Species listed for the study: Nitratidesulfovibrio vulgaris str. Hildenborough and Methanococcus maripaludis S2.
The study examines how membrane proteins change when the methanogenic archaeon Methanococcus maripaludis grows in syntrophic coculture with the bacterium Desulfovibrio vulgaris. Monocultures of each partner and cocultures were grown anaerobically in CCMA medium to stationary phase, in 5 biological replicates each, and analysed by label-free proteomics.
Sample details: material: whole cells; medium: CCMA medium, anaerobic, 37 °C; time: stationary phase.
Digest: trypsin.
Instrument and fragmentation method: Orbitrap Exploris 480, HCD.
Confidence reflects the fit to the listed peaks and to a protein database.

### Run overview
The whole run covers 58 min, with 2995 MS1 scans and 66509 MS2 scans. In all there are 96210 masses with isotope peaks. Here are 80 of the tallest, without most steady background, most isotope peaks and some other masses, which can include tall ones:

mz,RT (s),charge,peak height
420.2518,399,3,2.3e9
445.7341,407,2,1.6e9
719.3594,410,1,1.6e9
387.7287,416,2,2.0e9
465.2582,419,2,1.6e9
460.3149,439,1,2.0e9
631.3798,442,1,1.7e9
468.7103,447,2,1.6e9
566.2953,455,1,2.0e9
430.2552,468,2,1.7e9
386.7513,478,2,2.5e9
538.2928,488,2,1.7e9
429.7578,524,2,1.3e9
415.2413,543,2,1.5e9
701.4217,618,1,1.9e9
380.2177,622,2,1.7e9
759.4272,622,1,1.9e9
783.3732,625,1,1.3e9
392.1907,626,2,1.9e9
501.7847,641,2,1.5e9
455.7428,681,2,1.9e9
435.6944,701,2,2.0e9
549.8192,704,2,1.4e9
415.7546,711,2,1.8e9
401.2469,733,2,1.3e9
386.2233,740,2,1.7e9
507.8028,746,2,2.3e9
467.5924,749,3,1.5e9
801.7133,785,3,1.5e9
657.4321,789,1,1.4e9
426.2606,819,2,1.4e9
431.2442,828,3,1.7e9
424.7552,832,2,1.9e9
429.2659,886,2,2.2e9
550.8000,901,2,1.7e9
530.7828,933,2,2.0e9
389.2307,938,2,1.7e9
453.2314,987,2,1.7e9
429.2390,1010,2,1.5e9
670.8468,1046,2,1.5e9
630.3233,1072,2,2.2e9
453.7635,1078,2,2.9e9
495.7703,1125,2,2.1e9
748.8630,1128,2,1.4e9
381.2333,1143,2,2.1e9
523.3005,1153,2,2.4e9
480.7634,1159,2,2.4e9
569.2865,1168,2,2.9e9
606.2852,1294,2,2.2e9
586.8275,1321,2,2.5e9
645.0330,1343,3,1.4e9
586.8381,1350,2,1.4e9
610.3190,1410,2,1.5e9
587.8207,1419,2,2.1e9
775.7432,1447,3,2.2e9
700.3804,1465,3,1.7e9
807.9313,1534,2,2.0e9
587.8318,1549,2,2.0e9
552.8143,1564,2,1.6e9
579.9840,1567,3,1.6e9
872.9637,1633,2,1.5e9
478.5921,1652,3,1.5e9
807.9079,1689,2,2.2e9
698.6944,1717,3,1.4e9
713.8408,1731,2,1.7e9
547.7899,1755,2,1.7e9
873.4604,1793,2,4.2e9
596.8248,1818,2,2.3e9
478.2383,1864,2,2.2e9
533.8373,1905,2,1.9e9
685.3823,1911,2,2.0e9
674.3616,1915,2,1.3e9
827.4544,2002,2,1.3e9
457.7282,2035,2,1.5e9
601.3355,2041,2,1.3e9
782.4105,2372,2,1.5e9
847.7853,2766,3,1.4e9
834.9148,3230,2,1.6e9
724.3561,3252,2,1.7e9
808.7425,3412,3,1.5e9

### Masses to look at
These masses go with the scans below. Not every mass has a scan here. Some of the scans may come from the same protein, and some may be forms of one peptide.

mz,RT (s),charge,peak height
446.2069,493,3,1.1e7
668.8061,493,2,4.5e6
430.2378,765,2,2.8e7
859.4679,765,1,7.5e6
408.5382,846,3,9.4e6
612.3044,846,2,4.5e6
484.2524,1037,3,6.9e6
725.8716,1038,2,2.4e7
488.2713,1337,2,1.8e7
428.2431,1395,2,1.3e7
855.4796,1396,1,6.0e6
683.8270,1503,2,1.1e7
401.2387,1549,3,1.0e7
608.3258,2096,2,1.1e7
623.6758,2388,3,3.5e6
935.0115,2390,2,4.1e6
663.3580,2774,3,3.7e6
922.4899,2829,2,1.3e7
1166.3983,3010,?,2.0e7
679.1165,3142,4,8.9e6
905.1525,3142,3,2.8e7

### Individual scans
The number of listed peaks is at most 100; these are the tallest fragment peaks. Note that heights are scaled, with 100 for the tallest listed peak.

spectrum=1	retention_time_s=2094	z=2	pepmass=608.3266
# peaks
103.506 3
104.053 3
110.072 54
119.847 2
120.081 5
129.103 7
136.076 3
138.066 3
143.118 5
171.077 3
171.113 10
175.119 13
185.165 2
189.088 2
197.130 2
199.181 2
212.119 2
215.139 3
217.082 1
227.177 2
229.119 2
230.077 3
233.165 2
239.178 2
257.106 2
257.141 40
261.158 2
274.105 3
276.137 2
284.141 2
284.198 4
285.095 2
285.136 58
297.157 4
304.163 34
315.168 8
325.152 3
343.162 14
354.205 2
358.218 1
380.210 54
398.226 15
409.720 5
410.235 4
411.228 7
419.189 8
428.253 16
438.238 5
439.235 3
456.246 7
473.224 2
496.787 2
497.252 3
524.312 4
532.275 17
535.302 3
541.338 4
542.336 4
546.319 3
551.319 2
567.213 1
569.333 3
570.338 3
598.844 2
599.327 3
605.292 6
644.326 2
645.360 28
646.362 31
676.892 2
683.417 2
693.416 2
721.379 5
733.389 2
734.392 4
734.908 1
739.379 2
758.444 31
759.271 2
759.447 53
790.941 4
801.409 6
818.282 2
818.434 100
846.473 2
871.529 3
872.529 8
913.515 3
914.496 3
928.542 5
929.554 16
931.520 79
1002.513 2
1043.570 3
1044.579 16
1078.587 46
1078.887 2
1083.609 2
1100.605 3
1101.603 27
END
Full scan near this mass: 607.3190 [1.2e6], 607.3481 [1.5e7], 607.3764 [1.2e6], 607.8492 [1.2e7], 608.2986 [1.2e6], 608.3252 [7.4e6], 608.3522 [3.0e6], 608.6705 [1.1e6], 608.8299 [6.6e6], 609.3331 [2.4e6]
What each peak is: 175.119 = y1+; 535.302 = y4+; 721.379 = y5+; 818.434 = y6+; 409.720 = y6++; 931.520 = y7+; 1078.587 = y8+; 285.136 = b2+; 801.409 = y6-NH3+; 914.496 = y7-NH3+; 380.210 = b3-H2O+; 257.141 = a2+; 599.327 = precursor-H2O++; 233.165 = internal FL-CO; 261.158 = internal FL; 284.141 = internal PW; 497.252 = internal PWNV; 644.326 = internal PWNVF; 110.072 = imm H; 120.081 = imm F
Peptide: HFLPWNVFR (99%)
Protein: Conserved domain protein (DVU_0907, Q72DM2, Nitratidesulfovibrio vulgaris)
Apparently also in the isolation window: LGDGLLILDER, charge 2, m/z 607.35; its peaks: 171.113 = b2+; 304.163 = y2+; 343.162 = b4+; 419.189 = y3+; 456.246 = b5+; 532.275 = y4+; 569.333 = b6+; 645.360 = y5+; 758.444 = y6+; 871.529 = y7+; 1100.605 = y10+

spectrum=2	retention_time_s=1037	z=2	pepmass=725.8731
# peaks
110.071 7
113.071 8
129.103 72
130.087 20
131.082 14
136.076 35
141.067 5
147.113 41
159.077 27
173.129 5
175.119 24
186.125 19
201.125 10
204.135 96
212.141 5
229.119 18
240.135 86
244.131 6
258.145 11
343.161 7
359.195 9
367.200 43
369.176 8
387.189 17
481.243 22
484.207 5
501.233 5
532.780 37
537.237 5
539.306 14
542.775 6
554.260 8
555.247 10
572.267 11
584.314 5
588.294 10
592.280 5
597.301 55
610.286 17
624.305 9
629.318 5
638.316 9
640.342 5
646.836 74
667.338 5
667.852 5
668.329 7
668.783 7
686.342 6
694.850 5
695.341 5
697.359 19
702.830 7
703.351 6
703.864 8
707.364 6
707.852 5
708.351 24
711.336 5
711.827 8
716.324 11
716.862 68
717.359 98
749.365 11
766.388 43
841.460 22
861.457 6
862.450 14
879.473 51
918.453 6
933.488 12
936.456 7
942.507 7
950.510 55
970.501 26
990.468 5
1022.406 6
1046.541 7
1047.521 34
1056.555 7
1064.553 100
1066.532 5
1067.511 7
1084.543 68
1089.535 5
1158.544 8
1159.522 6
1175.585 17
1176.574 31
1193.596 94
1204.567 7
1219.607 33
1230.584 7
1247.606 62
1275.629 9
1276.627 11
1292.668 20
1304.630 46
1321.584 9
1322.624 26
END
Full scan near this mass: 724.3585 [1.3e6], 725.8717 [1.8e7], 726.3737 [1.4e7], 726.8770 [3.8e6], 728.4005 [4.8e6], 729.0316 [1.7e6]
What each peak is: 147.113 = y1+; 204.135 = y2+; 367.200 = y3+; 481.243 = y4+; 610.286 = y5+; 766.388 = y6+; 879.473 = y7+; 950.510 = y8+; 1064.553 = y9+; 532.780 = y9++; 1193.596 = y10+; 597.301 = y10++; 1292.668 = y11+; 646.836 = y11++; 697.359 = y12++; 159.077 = b2+; 258.145 = b3+; 387.189 = b4+; 501.233 = b5+; 572.267 = b6+; 841.460 = b8+; 970.501 = b9+; 1084.543 = b10+; 542.775 = b10++; 1247.606 = b11+; 624.305 = b11++; 1304.630 = b12+; 129.103 = y1-H2O+; 130.087 = y1-NH3+; 186.125 = y2-H2O+; 592.280 = y5-H2O+; 749.365 = y6-NH3+; 861.457 = y7-H2O+; 862.450 = y7-NH3+; 933.488 = y8-NH3+; 1046.541 = y9-H2O+; 1047.521 = y9-NH3+; 1175.585 = y10-H2O+; 1176.574 = y10-NH3+; 588.294 = y10-H2O++; 1275.629 = y11-NH3+; 141.067 = b2-H2O+; 240.135 = b3-H2O+; 369.176 = b4-H2O+; 484.207 = b5-NH3+; 554.260 = b6-H2O+; 555.247 = b6-NH3+; 667.338 = b7-H2O+; 668.329 = b7-NH3+; 1066.532 = b10-H2O+; 1067.511 = b10-NH3+; 1230.584 = b11-NH3+; 131.082 = a2+; 359.195 = a4+; 942.507 = a9+; 1056.555 = a10+; 1219.607 = a11+; 1276.627 = a12+; 716.862 = precursor-H2O++; 717.359 = precursor-NH3++; 173.129 = internal TV-CO; 201.125 = internal TV; 229.119 = internal VE; 343.161 = internal VEN; 136.076 = imm Y
Peptide: GTVENALRENYGK (99%)
Protein: Conserved domain protein (DVU_0907, Q72DM2, Nitratidesulfovibrio vulgaris)

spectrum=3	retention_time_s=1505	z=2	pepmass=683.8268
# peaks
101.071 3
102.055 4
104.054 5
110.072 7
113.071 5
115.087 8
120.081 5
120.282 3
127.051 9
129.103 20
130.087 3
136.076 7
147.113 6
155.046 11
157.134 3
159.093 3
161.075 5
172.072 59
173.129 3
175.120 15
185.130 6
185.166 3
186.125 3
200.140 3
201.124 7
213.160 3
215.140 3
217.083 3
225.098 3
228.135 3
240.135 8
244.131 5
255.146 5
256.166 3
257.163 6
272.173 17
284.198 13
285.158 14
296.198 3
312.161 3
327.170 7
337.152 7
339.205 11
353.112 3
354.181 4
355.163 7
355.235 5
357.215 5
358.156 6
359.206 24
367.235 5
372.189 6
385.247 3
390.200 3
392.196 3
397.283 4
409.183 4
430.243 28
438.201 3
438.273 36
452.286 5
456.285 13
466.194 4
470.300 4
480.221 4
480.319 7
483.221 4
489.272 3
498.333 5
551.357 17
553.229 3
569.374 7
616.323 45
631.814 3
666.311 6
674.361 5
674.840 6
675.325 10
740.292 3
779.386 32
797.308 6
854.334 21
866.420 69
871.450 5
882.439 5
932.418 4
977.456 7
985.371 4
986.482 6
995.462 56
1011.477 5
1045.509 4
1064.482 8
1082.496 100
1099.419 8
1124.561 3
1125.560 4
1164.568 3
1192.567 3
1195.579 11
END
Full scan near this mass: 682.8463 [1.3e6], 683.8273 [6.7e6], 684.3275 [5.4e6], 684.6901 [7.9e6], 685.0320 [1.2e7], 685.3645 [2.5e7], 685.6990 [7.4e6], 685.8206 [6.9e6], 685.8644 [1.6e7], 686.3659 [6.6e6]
What each peak is: 175.120 = y1+; 272.173 = y2+; 359.206 = y3+; 430.243 = y4+; 616.323 = y5+; 779.386 = y6+; 390.200 = y6++; 866.420 = y7+; 995.462 = y8+; 1082.496 = y9+; 1195.579 = y10+; 172.072 = b2+; 285.158 = b3+; 372.189 = b4+; 255.146 = y2-NH3+; 977.456 = y8-H2O+; 1064.482 = y9-H2O+; 155.046 = b2-NH3+; 354.181 = b4-H2O+; 355.163 = b4-NH3+; 483.221 = b5-H2O+; 257.163 = a3+; 173.129 = internal LS-CO; 200.140 = internal NL-CO; 201.124 = internal LS; 217.083 = internal SE; 228.135 = internal NL; 102.055 = imm E; 136.076 = imm Y; 159.093 = imm W
Peptide: GNLSESYWASPR (99%)
Protein: Conserved domain protein (DVU_0907, Q72DM2, Nitratidesulfovibrio vulgaris)

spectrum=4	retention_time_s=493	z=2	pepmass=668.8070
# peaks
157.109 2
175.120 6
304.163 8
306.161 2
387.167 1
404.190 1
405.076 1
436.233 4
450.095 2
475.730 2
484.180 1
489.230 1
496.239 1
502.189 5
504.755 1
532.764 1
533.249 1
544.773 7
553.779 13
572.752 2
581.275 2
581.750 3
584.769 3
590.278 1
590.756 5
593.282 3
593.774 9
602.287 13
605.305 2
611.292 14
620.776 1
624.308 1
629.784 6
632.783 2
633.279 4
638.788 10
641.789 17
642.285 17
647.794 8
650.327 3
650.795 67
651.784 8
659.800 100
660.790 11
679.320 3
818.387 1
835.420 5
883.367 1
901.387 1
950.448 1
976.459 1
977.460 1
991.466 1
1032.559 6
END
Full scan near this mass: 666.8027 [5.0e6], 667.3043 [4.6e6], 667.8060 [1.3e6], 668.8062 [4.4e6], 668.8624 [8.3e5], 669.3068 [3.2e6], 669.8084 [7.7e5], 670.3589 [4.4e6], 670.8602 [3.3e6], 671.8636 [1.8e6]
What each peak is: 175.120 = y1+; 436.233 = y4+; 679.320 = y7+; 835.420 = y8+; 950.448 = y9+; 475.730 = y9++; 553.779 = y10++; 611.292 = y11++; 387.167 = b3+; 502.189 = b4+; 901.387 = b8+; 581.750 = b11++; 157.109 = y1-H2O+; 818.387 = y8-NH3+; 544.773 = y10-H2O++; 602.287 = y11-H2O++; 484.180 = b4-H2O+; 883.367 = b8-H2O+; 659.800 = precursor-H2O++
Peptide: DDRDRGGEGGFR (99%)
Protein: Conserved domain protein (DVU_0907, Q72DM2, Nitratidesulfovibrio vulgaris)

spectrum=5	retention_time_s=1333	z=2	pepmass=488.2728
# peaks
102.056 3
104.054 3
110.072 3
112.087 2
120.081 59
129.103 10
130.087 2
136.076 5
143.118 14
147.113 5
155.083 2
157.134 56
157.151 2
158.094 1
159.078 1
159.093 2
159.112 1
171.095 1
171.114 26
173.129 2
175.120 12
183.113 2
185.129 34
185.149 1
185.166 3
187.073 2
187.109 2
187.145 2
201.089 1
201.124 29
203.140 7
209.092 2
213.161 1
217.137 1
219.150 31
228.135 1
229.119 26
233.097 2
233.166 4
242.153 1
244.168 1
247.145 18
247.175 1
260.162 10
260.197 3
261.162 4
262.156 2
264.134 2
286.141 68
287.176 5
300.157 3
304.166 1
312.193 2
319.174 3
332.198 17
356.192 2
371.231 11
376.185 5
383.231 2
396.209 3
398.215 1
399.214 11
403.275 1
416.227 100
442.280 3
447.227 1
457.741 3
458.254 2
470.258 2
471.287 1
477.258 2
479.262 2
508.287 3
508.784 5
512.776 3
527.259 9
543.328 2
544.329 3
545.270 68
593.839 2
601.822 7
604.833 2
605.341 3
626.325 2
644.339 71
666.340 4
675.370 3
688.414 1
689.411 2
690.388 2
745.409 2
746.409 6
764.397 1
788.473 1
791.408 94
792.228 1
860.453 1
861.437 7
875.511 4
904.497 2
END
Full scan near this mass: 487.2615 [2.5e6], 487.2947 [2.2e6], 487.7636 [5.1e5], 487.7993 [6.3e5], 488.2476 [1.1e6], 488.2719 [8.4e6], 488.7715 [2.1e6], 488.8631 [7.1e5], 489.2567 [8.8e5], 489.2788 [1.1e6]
What each peak is: 175.120 = y1+; 319.174 = y3+; 416.227 = y4+; 545.270 = y5+; 644.339 = y6+; 791.408 = y7+; 396.209 = y7++; 904.497 = y8+; 185.129 = b2+; 332.198 = b3+; 158.094 = y1-NH3+; 398.215 = y4-H2O+; 527.259 = y5-H2O+; 264.134 = y5-H2O++; 626.325 = y6-H2O+; 157.134 = a2+; 479.262 = precursor-H2O++; 155.083 = internal PG; 201.124 = internal VE-CO; 219.150 = internal FV-CO; 229.119 = internal VE; 233.166 = internal LF-CO; 247.145 = internal FV; 261.162 = internal LF; 376.185 = internal FVE; 102.056 = imm E; 112.087 = imm R-NH3; 120.081 = imm F
Peptide: ALFVEPGSR (90%)
Protein: Conserved domain protein (DVU_0907, Q72DM2, Nitratidesulfovibrio vulgaris)

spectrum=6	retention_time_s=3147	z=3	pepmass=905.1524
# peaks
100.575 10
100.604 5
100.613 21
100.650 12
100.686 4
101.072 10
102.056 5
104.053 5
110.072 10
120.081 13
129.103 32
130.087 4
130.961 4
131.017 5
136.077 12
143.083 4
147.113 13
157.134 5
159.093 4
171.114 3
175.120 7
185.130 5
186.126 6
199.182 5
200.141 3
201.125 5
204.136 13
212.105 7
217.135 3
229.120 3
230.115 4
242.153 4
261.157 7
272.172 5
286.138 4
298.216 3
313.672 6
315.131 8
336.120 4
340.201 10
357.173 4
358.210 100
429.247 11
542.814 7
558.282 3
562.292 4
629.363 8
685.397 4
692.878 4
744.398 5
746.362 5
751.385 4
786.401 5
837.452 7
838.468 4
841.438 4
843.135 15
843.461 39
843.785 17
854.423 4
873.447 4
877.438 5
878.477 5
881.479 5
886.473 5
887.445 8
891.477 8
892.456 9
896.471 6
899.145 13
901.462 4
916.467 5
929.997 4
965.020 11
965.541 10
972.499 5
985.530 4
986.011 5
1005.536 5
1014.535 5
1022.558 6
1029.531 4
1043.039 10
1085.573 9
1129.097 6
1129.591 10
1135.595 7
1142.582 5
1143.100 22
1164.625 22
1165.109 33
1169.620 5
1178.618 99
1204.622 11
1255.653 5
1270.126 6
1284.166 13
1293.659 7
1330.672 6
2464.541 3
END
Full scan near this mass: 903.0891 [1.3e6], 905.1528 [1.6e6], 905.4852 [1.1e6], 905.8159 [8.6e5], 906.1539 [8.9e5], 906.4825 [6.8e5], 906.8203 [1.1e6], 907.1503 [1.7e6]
What each peak is: 147.113 = y1+; 204.136 = y2+; 261.157 = y3+; 358.210 = y4+; 429.247 = y5+; 629.363 = y7+; 744.398 = y8+; 542.814 = y11++; 1022.558 = y19++; 315.131 = b3+; 1330.672 = b11+; 985.530 = b17++; 1043.039 = b18++; 1143.100 = b20++; 1178.618 = b21++; 1255.653 = b23++; 1284.166 = b24++; 129.103 = y1-H2O+; 130.087 = y1-NH3+; 186.126 = y2-H2O+; 340.201 = y4-H2O+; 878.477 = y17-NH3++; 1169.620 = b21-H2O++; 899.145 = precursor-H2O+++; 157.134 = internal AL-CO; 171.114 = internal VA; 185.130 = internal AL; 201.125 = internal SL; 212.105 = internal PGG; 229.120 = internal EV; 242.153 = internal QL; 101.072 = imm Q; 102.056 = imm E; 120.081 = imm F
Peptide: ADQLLEDRLFEVAEALRDSLAPGGK (99%)
Protein: Conserved domain protein (DVU_0907, Q72DM2, Nitratidesulfovibrio vulgaris)

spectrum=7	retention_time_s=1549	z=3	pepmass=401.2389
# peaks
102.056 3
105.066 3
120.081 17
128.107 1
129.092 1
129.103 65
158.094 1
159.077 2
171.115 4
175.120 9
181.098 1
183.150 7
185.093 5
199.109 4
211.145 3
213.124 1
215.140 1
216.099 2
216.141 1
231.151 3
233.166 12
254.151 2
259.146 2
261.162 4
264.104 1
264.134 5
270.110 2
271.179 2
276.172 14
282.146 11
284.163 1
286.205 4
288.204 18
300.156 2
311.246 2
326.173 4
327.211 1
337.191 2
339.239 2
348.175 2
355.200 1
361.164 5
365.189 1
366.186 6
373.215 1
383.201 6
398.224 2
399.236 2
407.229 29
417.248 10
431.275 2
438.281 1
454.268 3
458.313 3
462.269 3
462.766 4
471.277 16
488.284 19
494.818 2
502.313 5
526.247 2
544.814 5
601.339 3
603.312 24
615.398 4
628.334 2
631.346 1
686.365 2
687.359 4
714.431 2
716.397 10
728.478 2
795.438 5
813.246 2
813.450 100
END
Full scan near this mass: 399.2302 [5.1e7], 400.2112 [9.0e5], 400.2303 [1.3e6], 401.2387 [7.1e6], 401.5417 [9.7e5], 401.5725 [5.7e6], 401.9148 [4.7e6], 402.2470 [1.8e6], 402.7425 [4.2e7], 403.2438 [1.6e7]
What each peak is: 175.120 = y1+; 288.204 = y2+; 417.248 = y3+; 488.284 = y4+; 603.312 = y5+; 716.397 = y6+; 813.450 = y7+; 407.229 = y7++; 471.277 = y8++; 544.814 = y9++; 261.162 = b2+; 158.094 = y1-NH3+; 271.179 = y2-NH3+; 399.236 = y3-H2O+; 795.438 = y7-H2O+; 398.224 = y7-H2O++; 462.269 = y8-H2O++; 462.766 = y8-NH3++; 233.166 = a2+; 183.150 = internal PL-CO; 211.145 = internal PL; 276.172 = internal FK; 300.156 = internal LDA; 326.173 = internal PLD; 339.239 = internal KPL; 454.268 = internal KPLD; 102.056 = imm E; 120.081 = imm F
Peptide: LFKPLDAELR (99%)
Protein: Conserved domain protein (DVU_0907, Q72DM2, Nitratidesulfovibrio vulgaris)
Apparently also in the isolation window: SQIFLLAAGRK, charge 3, m/z 401.91; its peaks: 216.099 = b2+; 431.275 = y4+; 502.313 = y5+; 615.398 = y6+; 728.478 = y7+

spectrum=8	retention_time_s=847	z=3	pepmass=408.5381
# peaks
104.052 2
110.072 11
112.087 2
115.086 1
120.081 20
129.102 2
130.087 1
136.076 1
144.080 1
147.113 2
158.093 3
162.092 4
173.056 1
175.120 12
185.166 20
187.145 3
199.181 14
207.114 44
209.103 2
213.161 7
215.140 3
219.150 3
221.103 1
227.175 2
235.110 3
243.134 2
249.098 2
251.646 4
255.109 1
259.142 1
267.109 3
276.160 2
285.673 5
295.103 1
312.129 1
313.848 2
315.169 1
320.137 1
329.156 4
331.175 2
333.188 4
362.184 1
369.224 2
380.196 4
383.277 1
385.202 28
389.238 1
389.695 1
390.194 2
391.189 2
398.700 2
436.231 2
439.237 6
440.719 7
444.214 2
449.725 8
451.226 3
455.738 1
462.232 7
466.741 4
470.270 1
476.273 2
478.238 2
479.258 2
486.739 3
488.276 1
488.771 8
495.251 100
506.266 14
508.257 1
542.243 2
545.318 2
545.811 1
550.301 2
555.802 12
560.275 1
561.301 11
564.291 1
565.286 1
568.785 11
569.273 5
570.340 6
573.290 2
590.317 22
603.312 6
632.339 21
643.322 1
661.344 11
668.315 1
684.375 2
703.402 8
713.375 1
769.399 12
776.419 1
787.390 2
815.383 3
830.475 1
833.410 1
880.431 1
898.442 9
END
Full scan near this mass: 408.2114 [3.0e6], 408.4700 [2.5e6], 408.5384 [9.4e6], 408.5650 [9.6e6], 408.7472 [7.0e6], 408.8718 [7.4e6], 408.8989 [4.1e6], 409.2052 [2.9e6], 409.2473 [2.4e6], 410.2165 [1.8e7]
What each peak is: 175.120 = y1+; 436.231 = y4+; 564.291 = y5+; 661.344 = y6+; 331.175 = y6++; 466.741 = y8++; 495.251 = y9++; 568.785 = y10++; 235.110 = b2+; 158.093 = y1-NH3+; 362.184 = y3-NH3+; 486.739 = y9-NH3++; 560.275 = y10-NH3++; 207.114 = a2+; 329.156 = internal GDR; 112.087 = imm R-NH3; 120.081 = imm F
Peptide: SFGDRPQGGFR (99%)
Protein: Conserved domain protein (DVU_0907, Q72DM2, Nitratidesulfovibrio vulgaris)
Apparently also in the isolation window: IVIEHAVEGTR, charge 3, m/z 408.57; its peaks: 213.161 = b2+; 333.188 = y3+; 462.232 = y4+; 561.301 = y5+; 632.339 = y6+; 769.399 = y7+; 898.442 = y8+

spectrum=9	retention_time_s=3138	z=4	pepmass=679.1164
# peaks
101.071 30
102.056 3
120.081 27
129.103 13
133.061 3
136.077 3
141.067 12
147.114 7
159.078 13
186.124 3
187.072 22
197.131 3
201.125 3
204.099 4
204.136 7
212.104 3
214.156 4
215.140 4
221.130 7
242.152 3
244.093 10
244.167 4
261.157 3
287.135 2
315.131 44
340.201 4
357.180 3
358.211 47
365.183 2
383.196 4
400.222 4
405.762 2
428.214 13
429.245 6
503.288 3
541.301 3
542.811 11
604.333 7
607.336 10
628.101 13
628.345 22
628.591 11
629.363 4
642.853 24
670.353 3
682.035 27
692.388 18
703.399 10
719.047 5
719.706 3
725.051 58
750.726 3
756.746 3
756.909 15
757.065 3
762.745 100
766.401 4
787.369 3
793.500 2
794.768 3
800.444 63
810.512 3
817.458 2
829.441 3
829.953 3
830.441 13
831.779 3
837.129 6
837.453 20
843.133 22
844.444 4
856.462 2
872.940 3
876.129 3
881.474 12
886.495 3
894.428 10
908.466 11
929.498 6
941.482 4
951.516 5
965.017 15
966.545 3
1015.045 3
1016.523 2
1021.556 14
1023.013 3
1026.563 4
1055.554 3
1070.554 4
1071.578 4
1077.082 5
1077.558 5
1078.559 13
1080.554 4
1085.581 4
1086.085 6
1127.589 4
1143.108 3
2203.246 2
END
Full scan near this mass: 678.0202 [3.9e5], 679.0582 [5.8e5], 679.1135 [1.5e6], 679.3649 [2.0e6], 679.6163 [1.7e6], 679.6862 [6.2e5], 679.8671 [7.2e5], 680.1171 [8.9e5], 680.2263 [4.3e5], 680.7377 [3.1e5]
Same neutral mass as scan 6, at another charge and at about the same time. Recurring here: scan 6's b20++, y1+, y2+, y3+, y4+, y5+, y7+ and y11++.
What each peak is: 147.114 = y1+; 204.136 = y2+; 261.157 = y3+; 358.211 = y4+; 429.245 = y5+; 629.363 = y7+; 542.811 = y11++; 607.336 = y12++; 642.853 = y13++; 692.388 = y14++; 756.909 = y15++; 830.441 = y16++; 682.035 = y19+++; 725.051 = y20+++; 762.745 = y21+++; 800.444 = y22+++; 843.133 = y23+++; 881.474 = y24+++; 187.072 = b2+; 315.131 = b3+; 428.214 = b4+; 541.301 = b5+; 670.353 = b6+; 941.482 = b8+; 1143.108 = b20++; 837.453 = b23+++; 856.462 = b24+++; 129.103 = y1-H2O+; 186.124 = y2-H2O+; 340.201 = y4-H2O+; 1078.559 = y20-NH3++; 1077.558 = b19-H2O++; 159.078 = a2+; 287.135 = a3+; 400.222 = a4+; 201.125 = internal SL; 212.104 = internal PGG; 214.156 = internal QL-CO; 242.152 = internal QL; 244.093 = internal DQ; 357.180 = internal DQL; 101.071 = imm Q; 102.056 = imm E; 120.081 = imm F
Peptide: ADQLLEDRLFEVAEALRDSLAPGGK (99%)
Protein: Conserved domain protein (DVU_0907, Q72DM2, Nitratidesulfovibrio vulgaris)

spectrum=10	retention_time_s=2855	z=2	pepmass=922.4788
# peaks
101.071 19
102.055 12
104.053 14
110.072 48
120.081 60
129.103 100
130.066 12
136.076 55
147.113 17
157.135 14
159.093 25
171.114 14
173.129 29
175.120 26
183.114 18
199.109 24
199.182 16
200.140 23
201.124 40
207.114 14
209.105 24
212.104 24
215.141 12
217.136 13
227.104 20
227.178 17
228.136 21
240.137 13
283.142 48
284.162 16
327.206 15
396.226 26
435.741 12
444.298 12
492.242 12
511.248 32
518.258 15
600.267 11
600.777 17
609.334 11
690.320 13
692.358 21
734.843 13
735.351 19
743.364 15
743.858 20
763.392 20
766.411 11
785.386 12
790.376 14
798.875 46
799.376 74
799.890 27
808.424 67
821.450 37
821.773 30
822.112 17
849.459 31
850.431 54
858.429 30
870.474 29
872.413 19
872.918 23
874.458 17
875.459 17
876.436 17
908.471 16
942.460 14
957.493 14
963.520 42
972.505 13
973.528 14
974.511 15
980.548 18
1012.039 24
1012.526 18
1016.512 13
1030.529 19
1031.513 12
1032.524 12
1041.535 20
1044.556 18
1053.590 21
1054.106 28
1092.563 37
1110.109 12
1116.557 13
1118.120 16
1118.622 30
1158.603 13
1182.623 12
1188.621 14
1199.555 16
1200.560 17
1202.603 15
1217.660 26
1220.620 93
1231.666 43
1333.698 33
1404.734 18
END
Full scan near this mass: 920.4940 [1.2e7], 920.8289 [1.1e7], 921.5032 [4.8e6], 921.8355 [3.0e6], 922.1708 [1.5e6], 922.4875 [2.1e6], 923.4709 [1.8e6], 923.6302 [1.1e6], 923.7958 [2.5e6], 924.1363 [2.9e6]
What each peak is: 175.120 = y1+; 492.242 = y4+; 692.358 = y6+; 763.392 = y7+; 850.431 = y8+; 963.520 = y9+; 1092.563 = y10+; 1220.620 = y11+; 1333.698 = y12+; 1404.734 = y13+; 808.424 = y15++; 511.248 = b5+; 1202.603 = y11-H2O+; 201.124 = a2+; 283.142 = internal PNA; 396.226 = internal LPNA; 101.071 = imm Q; 102.055 = imm E
Peptide: DLPNAIQELSASLTSER (99%)
Protein: Conserved domain protein (DVU_0907, Q72DM2, Nitratidesulfovibrio vulgaris)

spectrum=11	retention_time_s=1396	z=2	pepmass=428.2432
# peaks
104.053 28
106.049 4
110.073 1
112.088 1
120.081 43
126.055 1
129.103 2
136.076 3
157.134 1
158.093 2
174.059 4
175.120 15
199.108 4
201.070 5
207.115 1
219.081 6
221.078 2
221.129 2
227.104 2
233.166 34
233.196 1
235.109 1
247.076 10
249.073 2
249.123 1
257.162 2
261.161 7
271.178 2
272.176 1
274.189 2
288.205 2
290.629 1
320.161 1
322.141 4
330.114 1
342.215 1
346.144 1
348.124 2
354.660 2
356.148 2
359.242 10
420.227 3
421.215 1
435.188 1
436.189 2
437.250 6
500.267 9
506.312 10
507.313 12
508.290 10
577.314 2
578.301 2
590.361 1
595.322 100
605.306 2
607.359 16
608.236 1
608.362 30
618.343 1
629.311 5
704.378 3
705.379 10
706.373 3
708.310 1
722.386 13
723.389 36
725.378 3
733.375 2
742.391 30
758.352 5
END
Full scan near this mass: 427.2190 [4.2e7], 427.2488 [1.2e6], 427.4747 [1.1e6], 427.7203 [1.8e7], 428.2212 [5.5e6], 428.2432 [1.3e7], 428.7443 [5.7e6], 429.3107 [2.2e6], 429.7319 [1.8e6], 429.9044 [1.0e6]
What each peak is: 175.120 = y1+; 274.189 = y2+; 437.250 = y3+; 508.290 = y4+; 595.322 = y5+; 742.391 = y6+; 261.161 = b2+; 158.093 = y1-NH3+; 257.162 = y2-NH3+; 420.227 = y3-NH3+; 577.314 = y5-H2O+; 578.301 = y5-NH3+; 233.166 = a2+; 207.115 = internal FS-CO; 235.109 = internal FS; 322.141 = internal SAY; 112.088 = imm R-NH3; 120.081 = imm F; 136.076 = imm Y
Peptide: LFSAYVR (99%)
Protein: Conserved domain protein (DVU_0907, Q72DM2, Nitratidesulfovibrio vulgaris)
Apparently also in the isolation window: MDTFAIR, charge 2, m/z 427.22; its peaks: 247.076 = b2+; 288.205 = y2+; 348.124 = b3+; 359.242 = y3+; 506.312 = y4+; 607.359 = y5+; 722.386 = y6+

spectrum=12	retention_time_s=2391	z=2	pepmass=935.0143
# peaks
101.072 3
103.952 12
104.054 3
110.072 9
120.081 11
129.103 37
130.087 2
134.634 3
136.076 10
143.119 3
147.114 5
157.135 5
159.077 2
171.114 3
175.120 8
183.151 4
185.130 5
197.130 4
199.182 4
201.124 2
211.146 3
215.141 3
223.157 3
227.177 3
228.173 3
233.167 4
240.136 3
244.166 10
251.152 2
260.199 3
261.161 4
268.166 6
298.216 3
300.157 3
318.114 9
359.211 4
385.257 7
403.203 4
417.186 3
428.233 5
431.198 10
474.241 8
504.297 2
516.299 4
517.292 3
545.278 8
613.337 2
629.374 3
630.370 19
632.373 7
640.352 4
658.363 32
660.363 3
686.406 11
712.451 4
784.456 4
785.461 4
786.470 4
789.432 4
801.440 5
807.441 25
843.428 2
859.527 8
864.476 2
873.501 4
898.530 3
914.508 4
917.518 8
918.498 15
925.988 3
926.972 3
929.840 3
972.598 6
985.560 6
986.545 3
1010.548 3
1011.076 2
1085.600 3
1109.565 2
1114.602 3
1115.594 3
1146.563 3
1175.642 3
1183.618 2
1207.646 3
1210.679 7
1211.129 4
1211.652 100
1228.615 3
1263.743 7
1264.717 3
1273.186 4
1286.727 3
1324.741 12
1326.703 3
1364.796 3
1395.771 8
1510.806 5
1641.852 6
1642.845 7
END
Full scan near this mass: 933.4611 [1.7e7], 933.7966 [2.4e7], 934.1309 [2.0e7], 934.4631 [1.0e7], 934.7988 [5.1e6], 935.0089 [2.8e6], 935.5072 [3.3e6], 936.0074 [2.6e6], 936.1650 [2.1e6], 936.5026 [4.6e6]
What each peak is: 175.120 = y1+; 385.257 = y3+; 516.299 = y4+; 686.406 = y6+; 801.440 = y7+; 914.508 = y8+; 985.560 = y9+; 1114.602 = y10+; 1211.652 = y11+; 1324.741 = y12+; 1395.771 = y13+; 1510.806 = y14+; 1641.852 = y15+; 228.173 = b2+; 359.211 = b3+; 474.241 = b4+; 545.278 = b5+; 658.363 = b6+; 1183.618 = b11+; 211.146 = b2-NH3+; 640.352 = b6-H2O+; 630.370 = a6+; 300.157 = internal DAL; 318.114 = internal MDA; 417.186 = internal VMDA; 431.198 = internal MDAL; 104.054 = imm M; 1642.845 = y15+ isotope
Peptide: KVMDALPEAIDAVMPLR (90%)
Protein: Conserved domain protein (DVU_0907, Q72DM2, Nitratidesulfovibrio vulgaris)

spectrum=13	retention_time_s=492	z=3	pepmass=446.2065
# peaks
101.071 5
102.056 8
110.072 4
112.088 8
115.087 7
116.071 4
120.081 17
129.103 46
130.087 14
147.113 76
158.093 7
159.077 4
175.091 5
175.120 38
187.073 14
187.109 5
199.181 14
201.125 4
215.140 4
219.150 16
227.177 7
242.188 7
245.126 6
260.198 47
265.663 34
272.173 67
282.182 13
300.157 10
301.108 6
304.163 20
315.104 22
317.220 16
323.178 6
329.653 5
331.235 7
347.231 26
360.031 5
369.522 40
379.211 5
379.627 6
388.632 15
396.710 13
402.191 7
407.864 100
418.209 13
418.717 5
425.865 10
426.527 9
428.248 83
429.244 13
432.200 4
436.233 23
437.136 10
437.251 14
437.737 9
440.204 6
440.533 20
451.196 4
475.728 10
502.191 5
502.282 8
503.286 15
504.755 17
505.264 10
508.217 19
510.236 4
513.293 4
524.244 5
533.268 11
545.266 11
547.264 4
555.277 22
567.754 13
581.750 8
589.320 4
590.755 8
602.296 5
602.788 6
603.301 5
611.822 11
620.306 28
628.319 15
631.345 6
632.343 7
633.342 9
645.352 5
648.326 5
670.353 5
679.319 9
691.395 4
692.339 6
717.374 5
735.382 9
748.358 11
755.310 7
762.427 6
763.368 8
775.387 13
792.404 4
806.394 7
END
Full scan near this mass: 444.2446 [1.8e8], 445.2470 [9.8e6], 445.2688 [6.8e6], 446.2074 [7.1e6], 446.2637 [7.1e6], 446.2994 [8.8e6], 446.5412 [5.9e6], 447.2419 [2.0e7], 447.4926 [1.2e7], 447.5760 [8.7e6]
Same neutral mass as scan 4, at another charge and at about the same time. Recurring here: that scan's b4+, b11++, y1+, y4+, y7+ and y9++.
What each peak is: 175.120 = y1+; 379.211 = y3+; 436.233 = y4+; 679.319 = y7+; 418.209 = y8++; 475.728 = y9++; 369.522 = y10+++; 407.864 = y11+++; 502.191 = b4+; 329.653 = b5++; 451.196 = b8++; 508.217 = b10++; 581.750 = b11++; 158.093 = y1-NH3+; 547.264 = y5-H2O+; 545.266 = y10-NH3++; 755.310 = b7-NH3+; 440.204 = precursor-H2O+++; 440.533 = precursor-NH3+++; 102.056 = imm E; 112.088 = imm R-NH3; 120.081 = imm F
Peptide: DDRDRGGEGGFR (99%)
Protein: Conserved domain protein (DVU_0907, Q72DM2, Nitratidesulfovibrio vulgaris)

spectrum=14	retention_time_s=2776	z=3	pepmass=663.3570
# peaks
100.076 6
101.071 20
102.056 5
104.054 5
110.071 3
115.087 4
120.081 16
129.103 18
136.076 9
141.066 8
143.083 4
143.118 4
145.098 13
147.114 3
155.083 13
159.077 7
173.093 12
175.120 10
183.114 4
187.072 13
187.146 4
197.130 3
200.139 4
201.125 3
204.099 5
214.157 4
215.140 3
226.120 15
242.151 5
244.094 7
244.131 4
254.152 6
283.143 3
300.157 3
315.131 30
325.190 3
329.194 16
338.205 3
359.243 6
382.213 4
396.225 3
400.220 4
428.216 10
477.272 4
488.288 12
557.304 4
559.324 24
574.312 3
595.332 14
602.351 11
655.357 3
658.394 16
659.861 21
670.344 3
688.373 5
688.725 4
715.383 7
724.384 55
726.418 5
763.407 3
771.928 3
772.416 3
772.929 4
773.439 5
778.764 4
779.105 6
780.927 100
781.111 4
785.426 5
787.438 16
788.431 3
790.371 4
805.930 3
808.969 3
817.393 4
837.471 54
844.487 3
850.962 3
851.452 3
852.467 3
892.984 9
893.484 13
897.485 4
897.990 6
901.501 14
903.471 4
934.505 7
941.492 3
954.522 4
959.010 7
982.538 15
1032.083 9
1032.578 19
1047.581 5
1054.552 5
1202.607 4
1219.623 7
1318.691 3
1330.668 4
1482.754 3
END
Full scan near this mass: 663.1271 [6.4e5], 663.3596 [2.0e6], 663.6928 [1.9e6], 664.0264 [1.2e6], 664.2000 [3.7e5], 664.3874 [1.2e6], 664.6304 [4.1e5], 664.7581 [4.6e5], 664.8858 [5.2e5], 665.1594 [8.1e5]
Relative to scan 6, the neutral mass is about 725.39 Da lighter. Shared peaks include scan 6's b3+ and b11+. Shifted by that mass, divided by the ion's charge: scan 6's y19++ to 659.861 (y11++ here).
What each peak is: 175.120 = y1+; 359.243 = y3+; 488.288 = y4+; 559.324 = y5+; 658.394 = y6+; 787.438 = y7+; 934.505 = y8+; 1047.581 = y9+; 602.351 = y10++; 659.861 = y11++; 724.384 = y12++; 780.927 = y13++; 837.471 = y14++; 901.501 = y15++; 959.010 = y16++; 187.072 = b2+; 315.131 = b3+; 428.216 = b4+; 670.344 = b6+; 1054.552 = b9+; 1330.668 = b11+; 715.383 = b12++; 771.928 = y13-H2O++; 772.416 = y13-NH3++; 892.984 = y15-NH3++; 1482.754 = b13-H2O+; 159.077 = a2+; 400.220 = a4+; 214.157 = internal QL-CO; 242.151 = internal QL; 244.094 = internal DQ; 300.157 = internal EVA; 101.071 = imm Q; 102.056 = imm E; 120.081 = imm F; 893.484 = y15-NH3++ isotope
Peptide: ADQLLEDRLFEVAEALR (99%)
Protein: Conserved domain protein (DVU_0907, Q72DM2, Nitratidesulfovibrio vulgaris)

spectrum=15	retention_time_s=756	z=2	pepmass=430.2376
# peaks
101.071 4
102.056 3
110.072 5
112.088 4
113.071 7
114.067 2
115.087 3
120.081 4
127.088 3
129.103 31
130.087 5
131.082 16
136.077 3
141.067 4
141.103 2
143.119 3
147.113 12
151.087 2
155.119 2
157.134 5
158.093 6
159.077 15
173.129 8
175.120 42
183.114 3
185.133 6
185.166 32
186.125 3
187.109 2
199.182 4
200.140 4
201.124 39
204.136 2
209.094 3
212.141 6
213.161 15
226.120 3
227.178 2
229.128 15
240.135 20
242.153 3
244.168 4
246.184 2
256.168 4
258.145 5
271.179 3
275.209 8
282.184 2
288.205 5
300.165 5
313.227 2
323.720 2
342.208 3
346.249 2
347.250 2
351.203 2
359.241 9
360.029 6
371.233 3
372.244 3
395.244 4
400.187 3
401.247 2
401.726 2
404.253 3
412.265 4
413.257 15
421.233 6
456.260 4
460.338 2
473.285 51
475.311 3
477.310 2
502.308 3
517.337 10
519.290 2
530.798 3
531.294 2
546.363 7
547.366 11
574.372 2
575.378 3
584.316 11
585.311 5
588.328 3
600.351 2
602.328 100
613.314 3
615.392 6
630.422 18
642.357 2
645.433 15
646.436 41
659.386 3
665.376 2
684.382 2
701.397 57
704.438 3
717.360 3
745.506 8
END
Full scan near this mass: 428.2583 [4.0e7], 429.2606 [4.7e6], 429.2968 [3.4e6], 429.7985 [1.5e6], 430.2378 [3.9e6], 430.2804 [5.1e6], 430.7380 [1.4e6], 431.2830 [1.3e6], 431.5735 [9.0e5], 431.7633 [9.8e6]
Relative to scan 2, the neutral mass is about 591.27 Da lighter. Recurring here: scan 2's b2+ and b3+. Moved by the same mass: scan 2's y6+ to 175.120 (y1+ here), y7+ to 288.205 (y2+ here), y8+ to 359.241 (y3+ here), y9+ to 473.285 (y4+ here), y10+ to 602.328 (y5+ here).
What each peak is: 175.120 = y1+; 288.205 = y2+; 359.241 = y3+; 473.285 = y4+; 602.328 = y5+; 701.397 = y6+; 351.203 = y6++; 401.726 = y7++; 159.077 = b2+; 258.145 = b3+; 158.093 = y1-NH3+; 271.179 = y2-NH3+; 456.260 = y4-NH3+; 584.316 = y5-H2O+; 141.067 = b2-H2O+; 240.135 = b3-H2O+; 131.082 = a2+; 421.233 = precursor-H2O++; 173.129 = internal TV-CO; 183.114 = internal TV-H2O; 201.124 = internal TV; 102.056 = imm E; 112.088 = imm R-NH3
Peptide: GTVENALR (99%)
Protein: Conserved domain protein (DVU_0907, Q72DM2, Nitratidesulfovibrio vulgaris)

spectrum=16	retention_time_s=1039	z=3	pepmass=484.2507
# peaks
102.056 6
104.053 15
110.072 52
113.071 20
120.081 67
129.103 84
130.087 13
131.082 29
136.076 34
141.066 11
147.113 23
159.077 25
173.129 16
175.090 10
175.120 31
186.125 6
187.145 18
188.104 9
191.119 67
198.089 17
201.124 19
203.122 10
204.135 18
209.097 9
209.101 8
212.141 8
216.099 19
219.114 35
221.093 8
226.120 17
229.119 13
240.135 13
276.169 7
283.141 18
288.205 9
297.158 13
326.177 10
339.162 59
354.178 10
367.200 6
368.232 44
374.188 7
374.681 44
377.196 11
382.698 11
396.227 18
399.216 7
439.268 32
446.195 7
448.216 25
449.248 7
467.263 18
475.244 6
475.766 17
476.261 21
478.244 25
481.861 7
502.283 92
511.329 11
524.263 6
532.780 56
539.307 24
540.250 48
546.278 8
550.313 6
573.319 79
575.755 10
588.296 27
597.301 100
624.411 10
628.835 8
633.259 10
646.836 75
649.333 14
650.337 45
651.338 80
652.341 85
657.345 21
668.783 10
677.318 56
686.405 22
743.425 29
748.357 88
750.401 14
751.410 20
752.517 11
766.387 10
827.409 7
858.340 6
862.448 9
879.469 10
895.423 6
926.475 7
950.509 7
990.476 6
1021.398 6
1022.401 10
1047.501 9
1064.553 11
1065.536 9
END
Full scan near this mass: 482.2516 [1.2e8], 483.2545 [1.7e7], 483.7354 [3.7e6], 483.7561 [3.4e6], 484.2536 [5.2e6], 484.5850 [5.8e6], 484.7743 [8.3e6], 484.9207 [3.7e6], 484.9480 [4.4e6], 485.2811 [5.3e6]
The same neutral mass as scan 2, at another charge and at about the same time. Shared peaks include that scan's y3+, y6+, y7+, y8+, y9+, y9++, y10++ and y11++.
What each peak is: 147.113 = y1+; 204.135 = y2+; 367.200 = y3+; 766.387 = y6+; 879.469 = y7+; 950.509 = y8+; 1064.553 = y9+; 532.780 = y9++; 597.301 = y10++; 646.836 = y11++; 159.077 = b2+; 129.103 = y1-H2O+; 130.087 = y1-NH3+; 186.125 = y2-H2O+; 862.448 = y7-NH3+; 524.263 = y9-NH3++; 588.296 = y10-H2O++; 141.066 = b2-H2O+; 240.135 = b3-H2O+; 131.082 = a2+; 478.244 = precursor-H2O+++; 102.056 = imm E; 136.076 = imm Y
Peptide: GTVENALRENYGK (99%)
Protein: Conserved domain protein (DVU_0907, Q72DM2, Nitratidesulfovibrio vulgaris)

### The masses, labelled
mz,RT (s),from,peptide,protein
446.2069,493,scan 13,DDRDRGGEGGFR,Conserved domain protein (Q72DM2)
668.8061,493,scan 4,DDRDRGGEGGFR,Conserved domain protein (Q72DM2)
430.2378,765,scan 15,GTVENALR,Conserved domain protein (Q72DM2)
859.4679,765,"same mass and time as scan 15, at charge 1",GTVENALR,Conserved domain protein (Q72DM2)
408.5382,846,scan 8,SFGDRPQGGFR,Conserved domain protein (Q72DM2)
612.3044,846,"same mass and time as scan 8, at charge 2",SFGDRPQGGFR,Conserved domain protein (Q72DM2)
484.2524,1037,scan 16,GTVENALRENYGK,Conserved domain protein (Q72DM2)
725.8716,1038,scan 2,GTVENALRENYGK,Conserved domain protein (Q72DM2)
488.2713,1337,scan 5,ALFVEPGSR,Conserved domain protein (Q72DM2)
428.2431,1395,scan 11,LFSAYVR,Conserved domain protein (Q72DM2)
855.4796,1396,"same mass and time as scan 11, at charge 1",LFSAYVR,Conserved domain protein (Q72DM2)
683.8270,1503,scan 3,GNLSESYWASPR,Conserved domain protein (Q72DM2)
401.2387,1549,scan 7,LFKPLDAELR,Conserved domain protein (Q72DM2)
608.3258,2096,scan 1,HFLPWNVFR,Conserved domain protein (Q72DM2)
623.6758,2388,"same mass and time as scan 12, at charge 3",KVMDALPEAIDAVMPLR,Conserved domain protein (Q72DM2)
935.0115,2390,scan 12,KVMDALPEAIDAVMPLR,Conserved domain protein (Q72DM2)
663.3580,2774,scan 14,ADQLLEDRLFEVAEALR,Conserved domain protein (Q72DM2)
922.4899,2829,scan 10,DLPNAIQELSASLTSER,Conserved domain protein (Q72DM2)
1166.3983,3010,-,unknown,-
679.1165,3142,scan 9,ADQLLEDRLFEVAEALRDSLAPGGK,Conserved domain protein (Q72DM2)
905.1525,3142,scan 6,ADQLLEDRLFEVAEALRDSLAPGGK,Conserved domain protein (Q72DM2)

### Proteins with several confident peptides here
- Scans 1, 2, 3, 4, 5, 6, 7, 8, 9, 10, 11, 12, 13, 14, 15 and 16: 13 peptides of Conserved domain protein (DVU_0907, Q72DM2, Nitratidesulfovibrio vulgaris). These scans cover residues 4-30, 36-80, 163-175, 192-225, 431-441 and 446-457 of its 979 residues.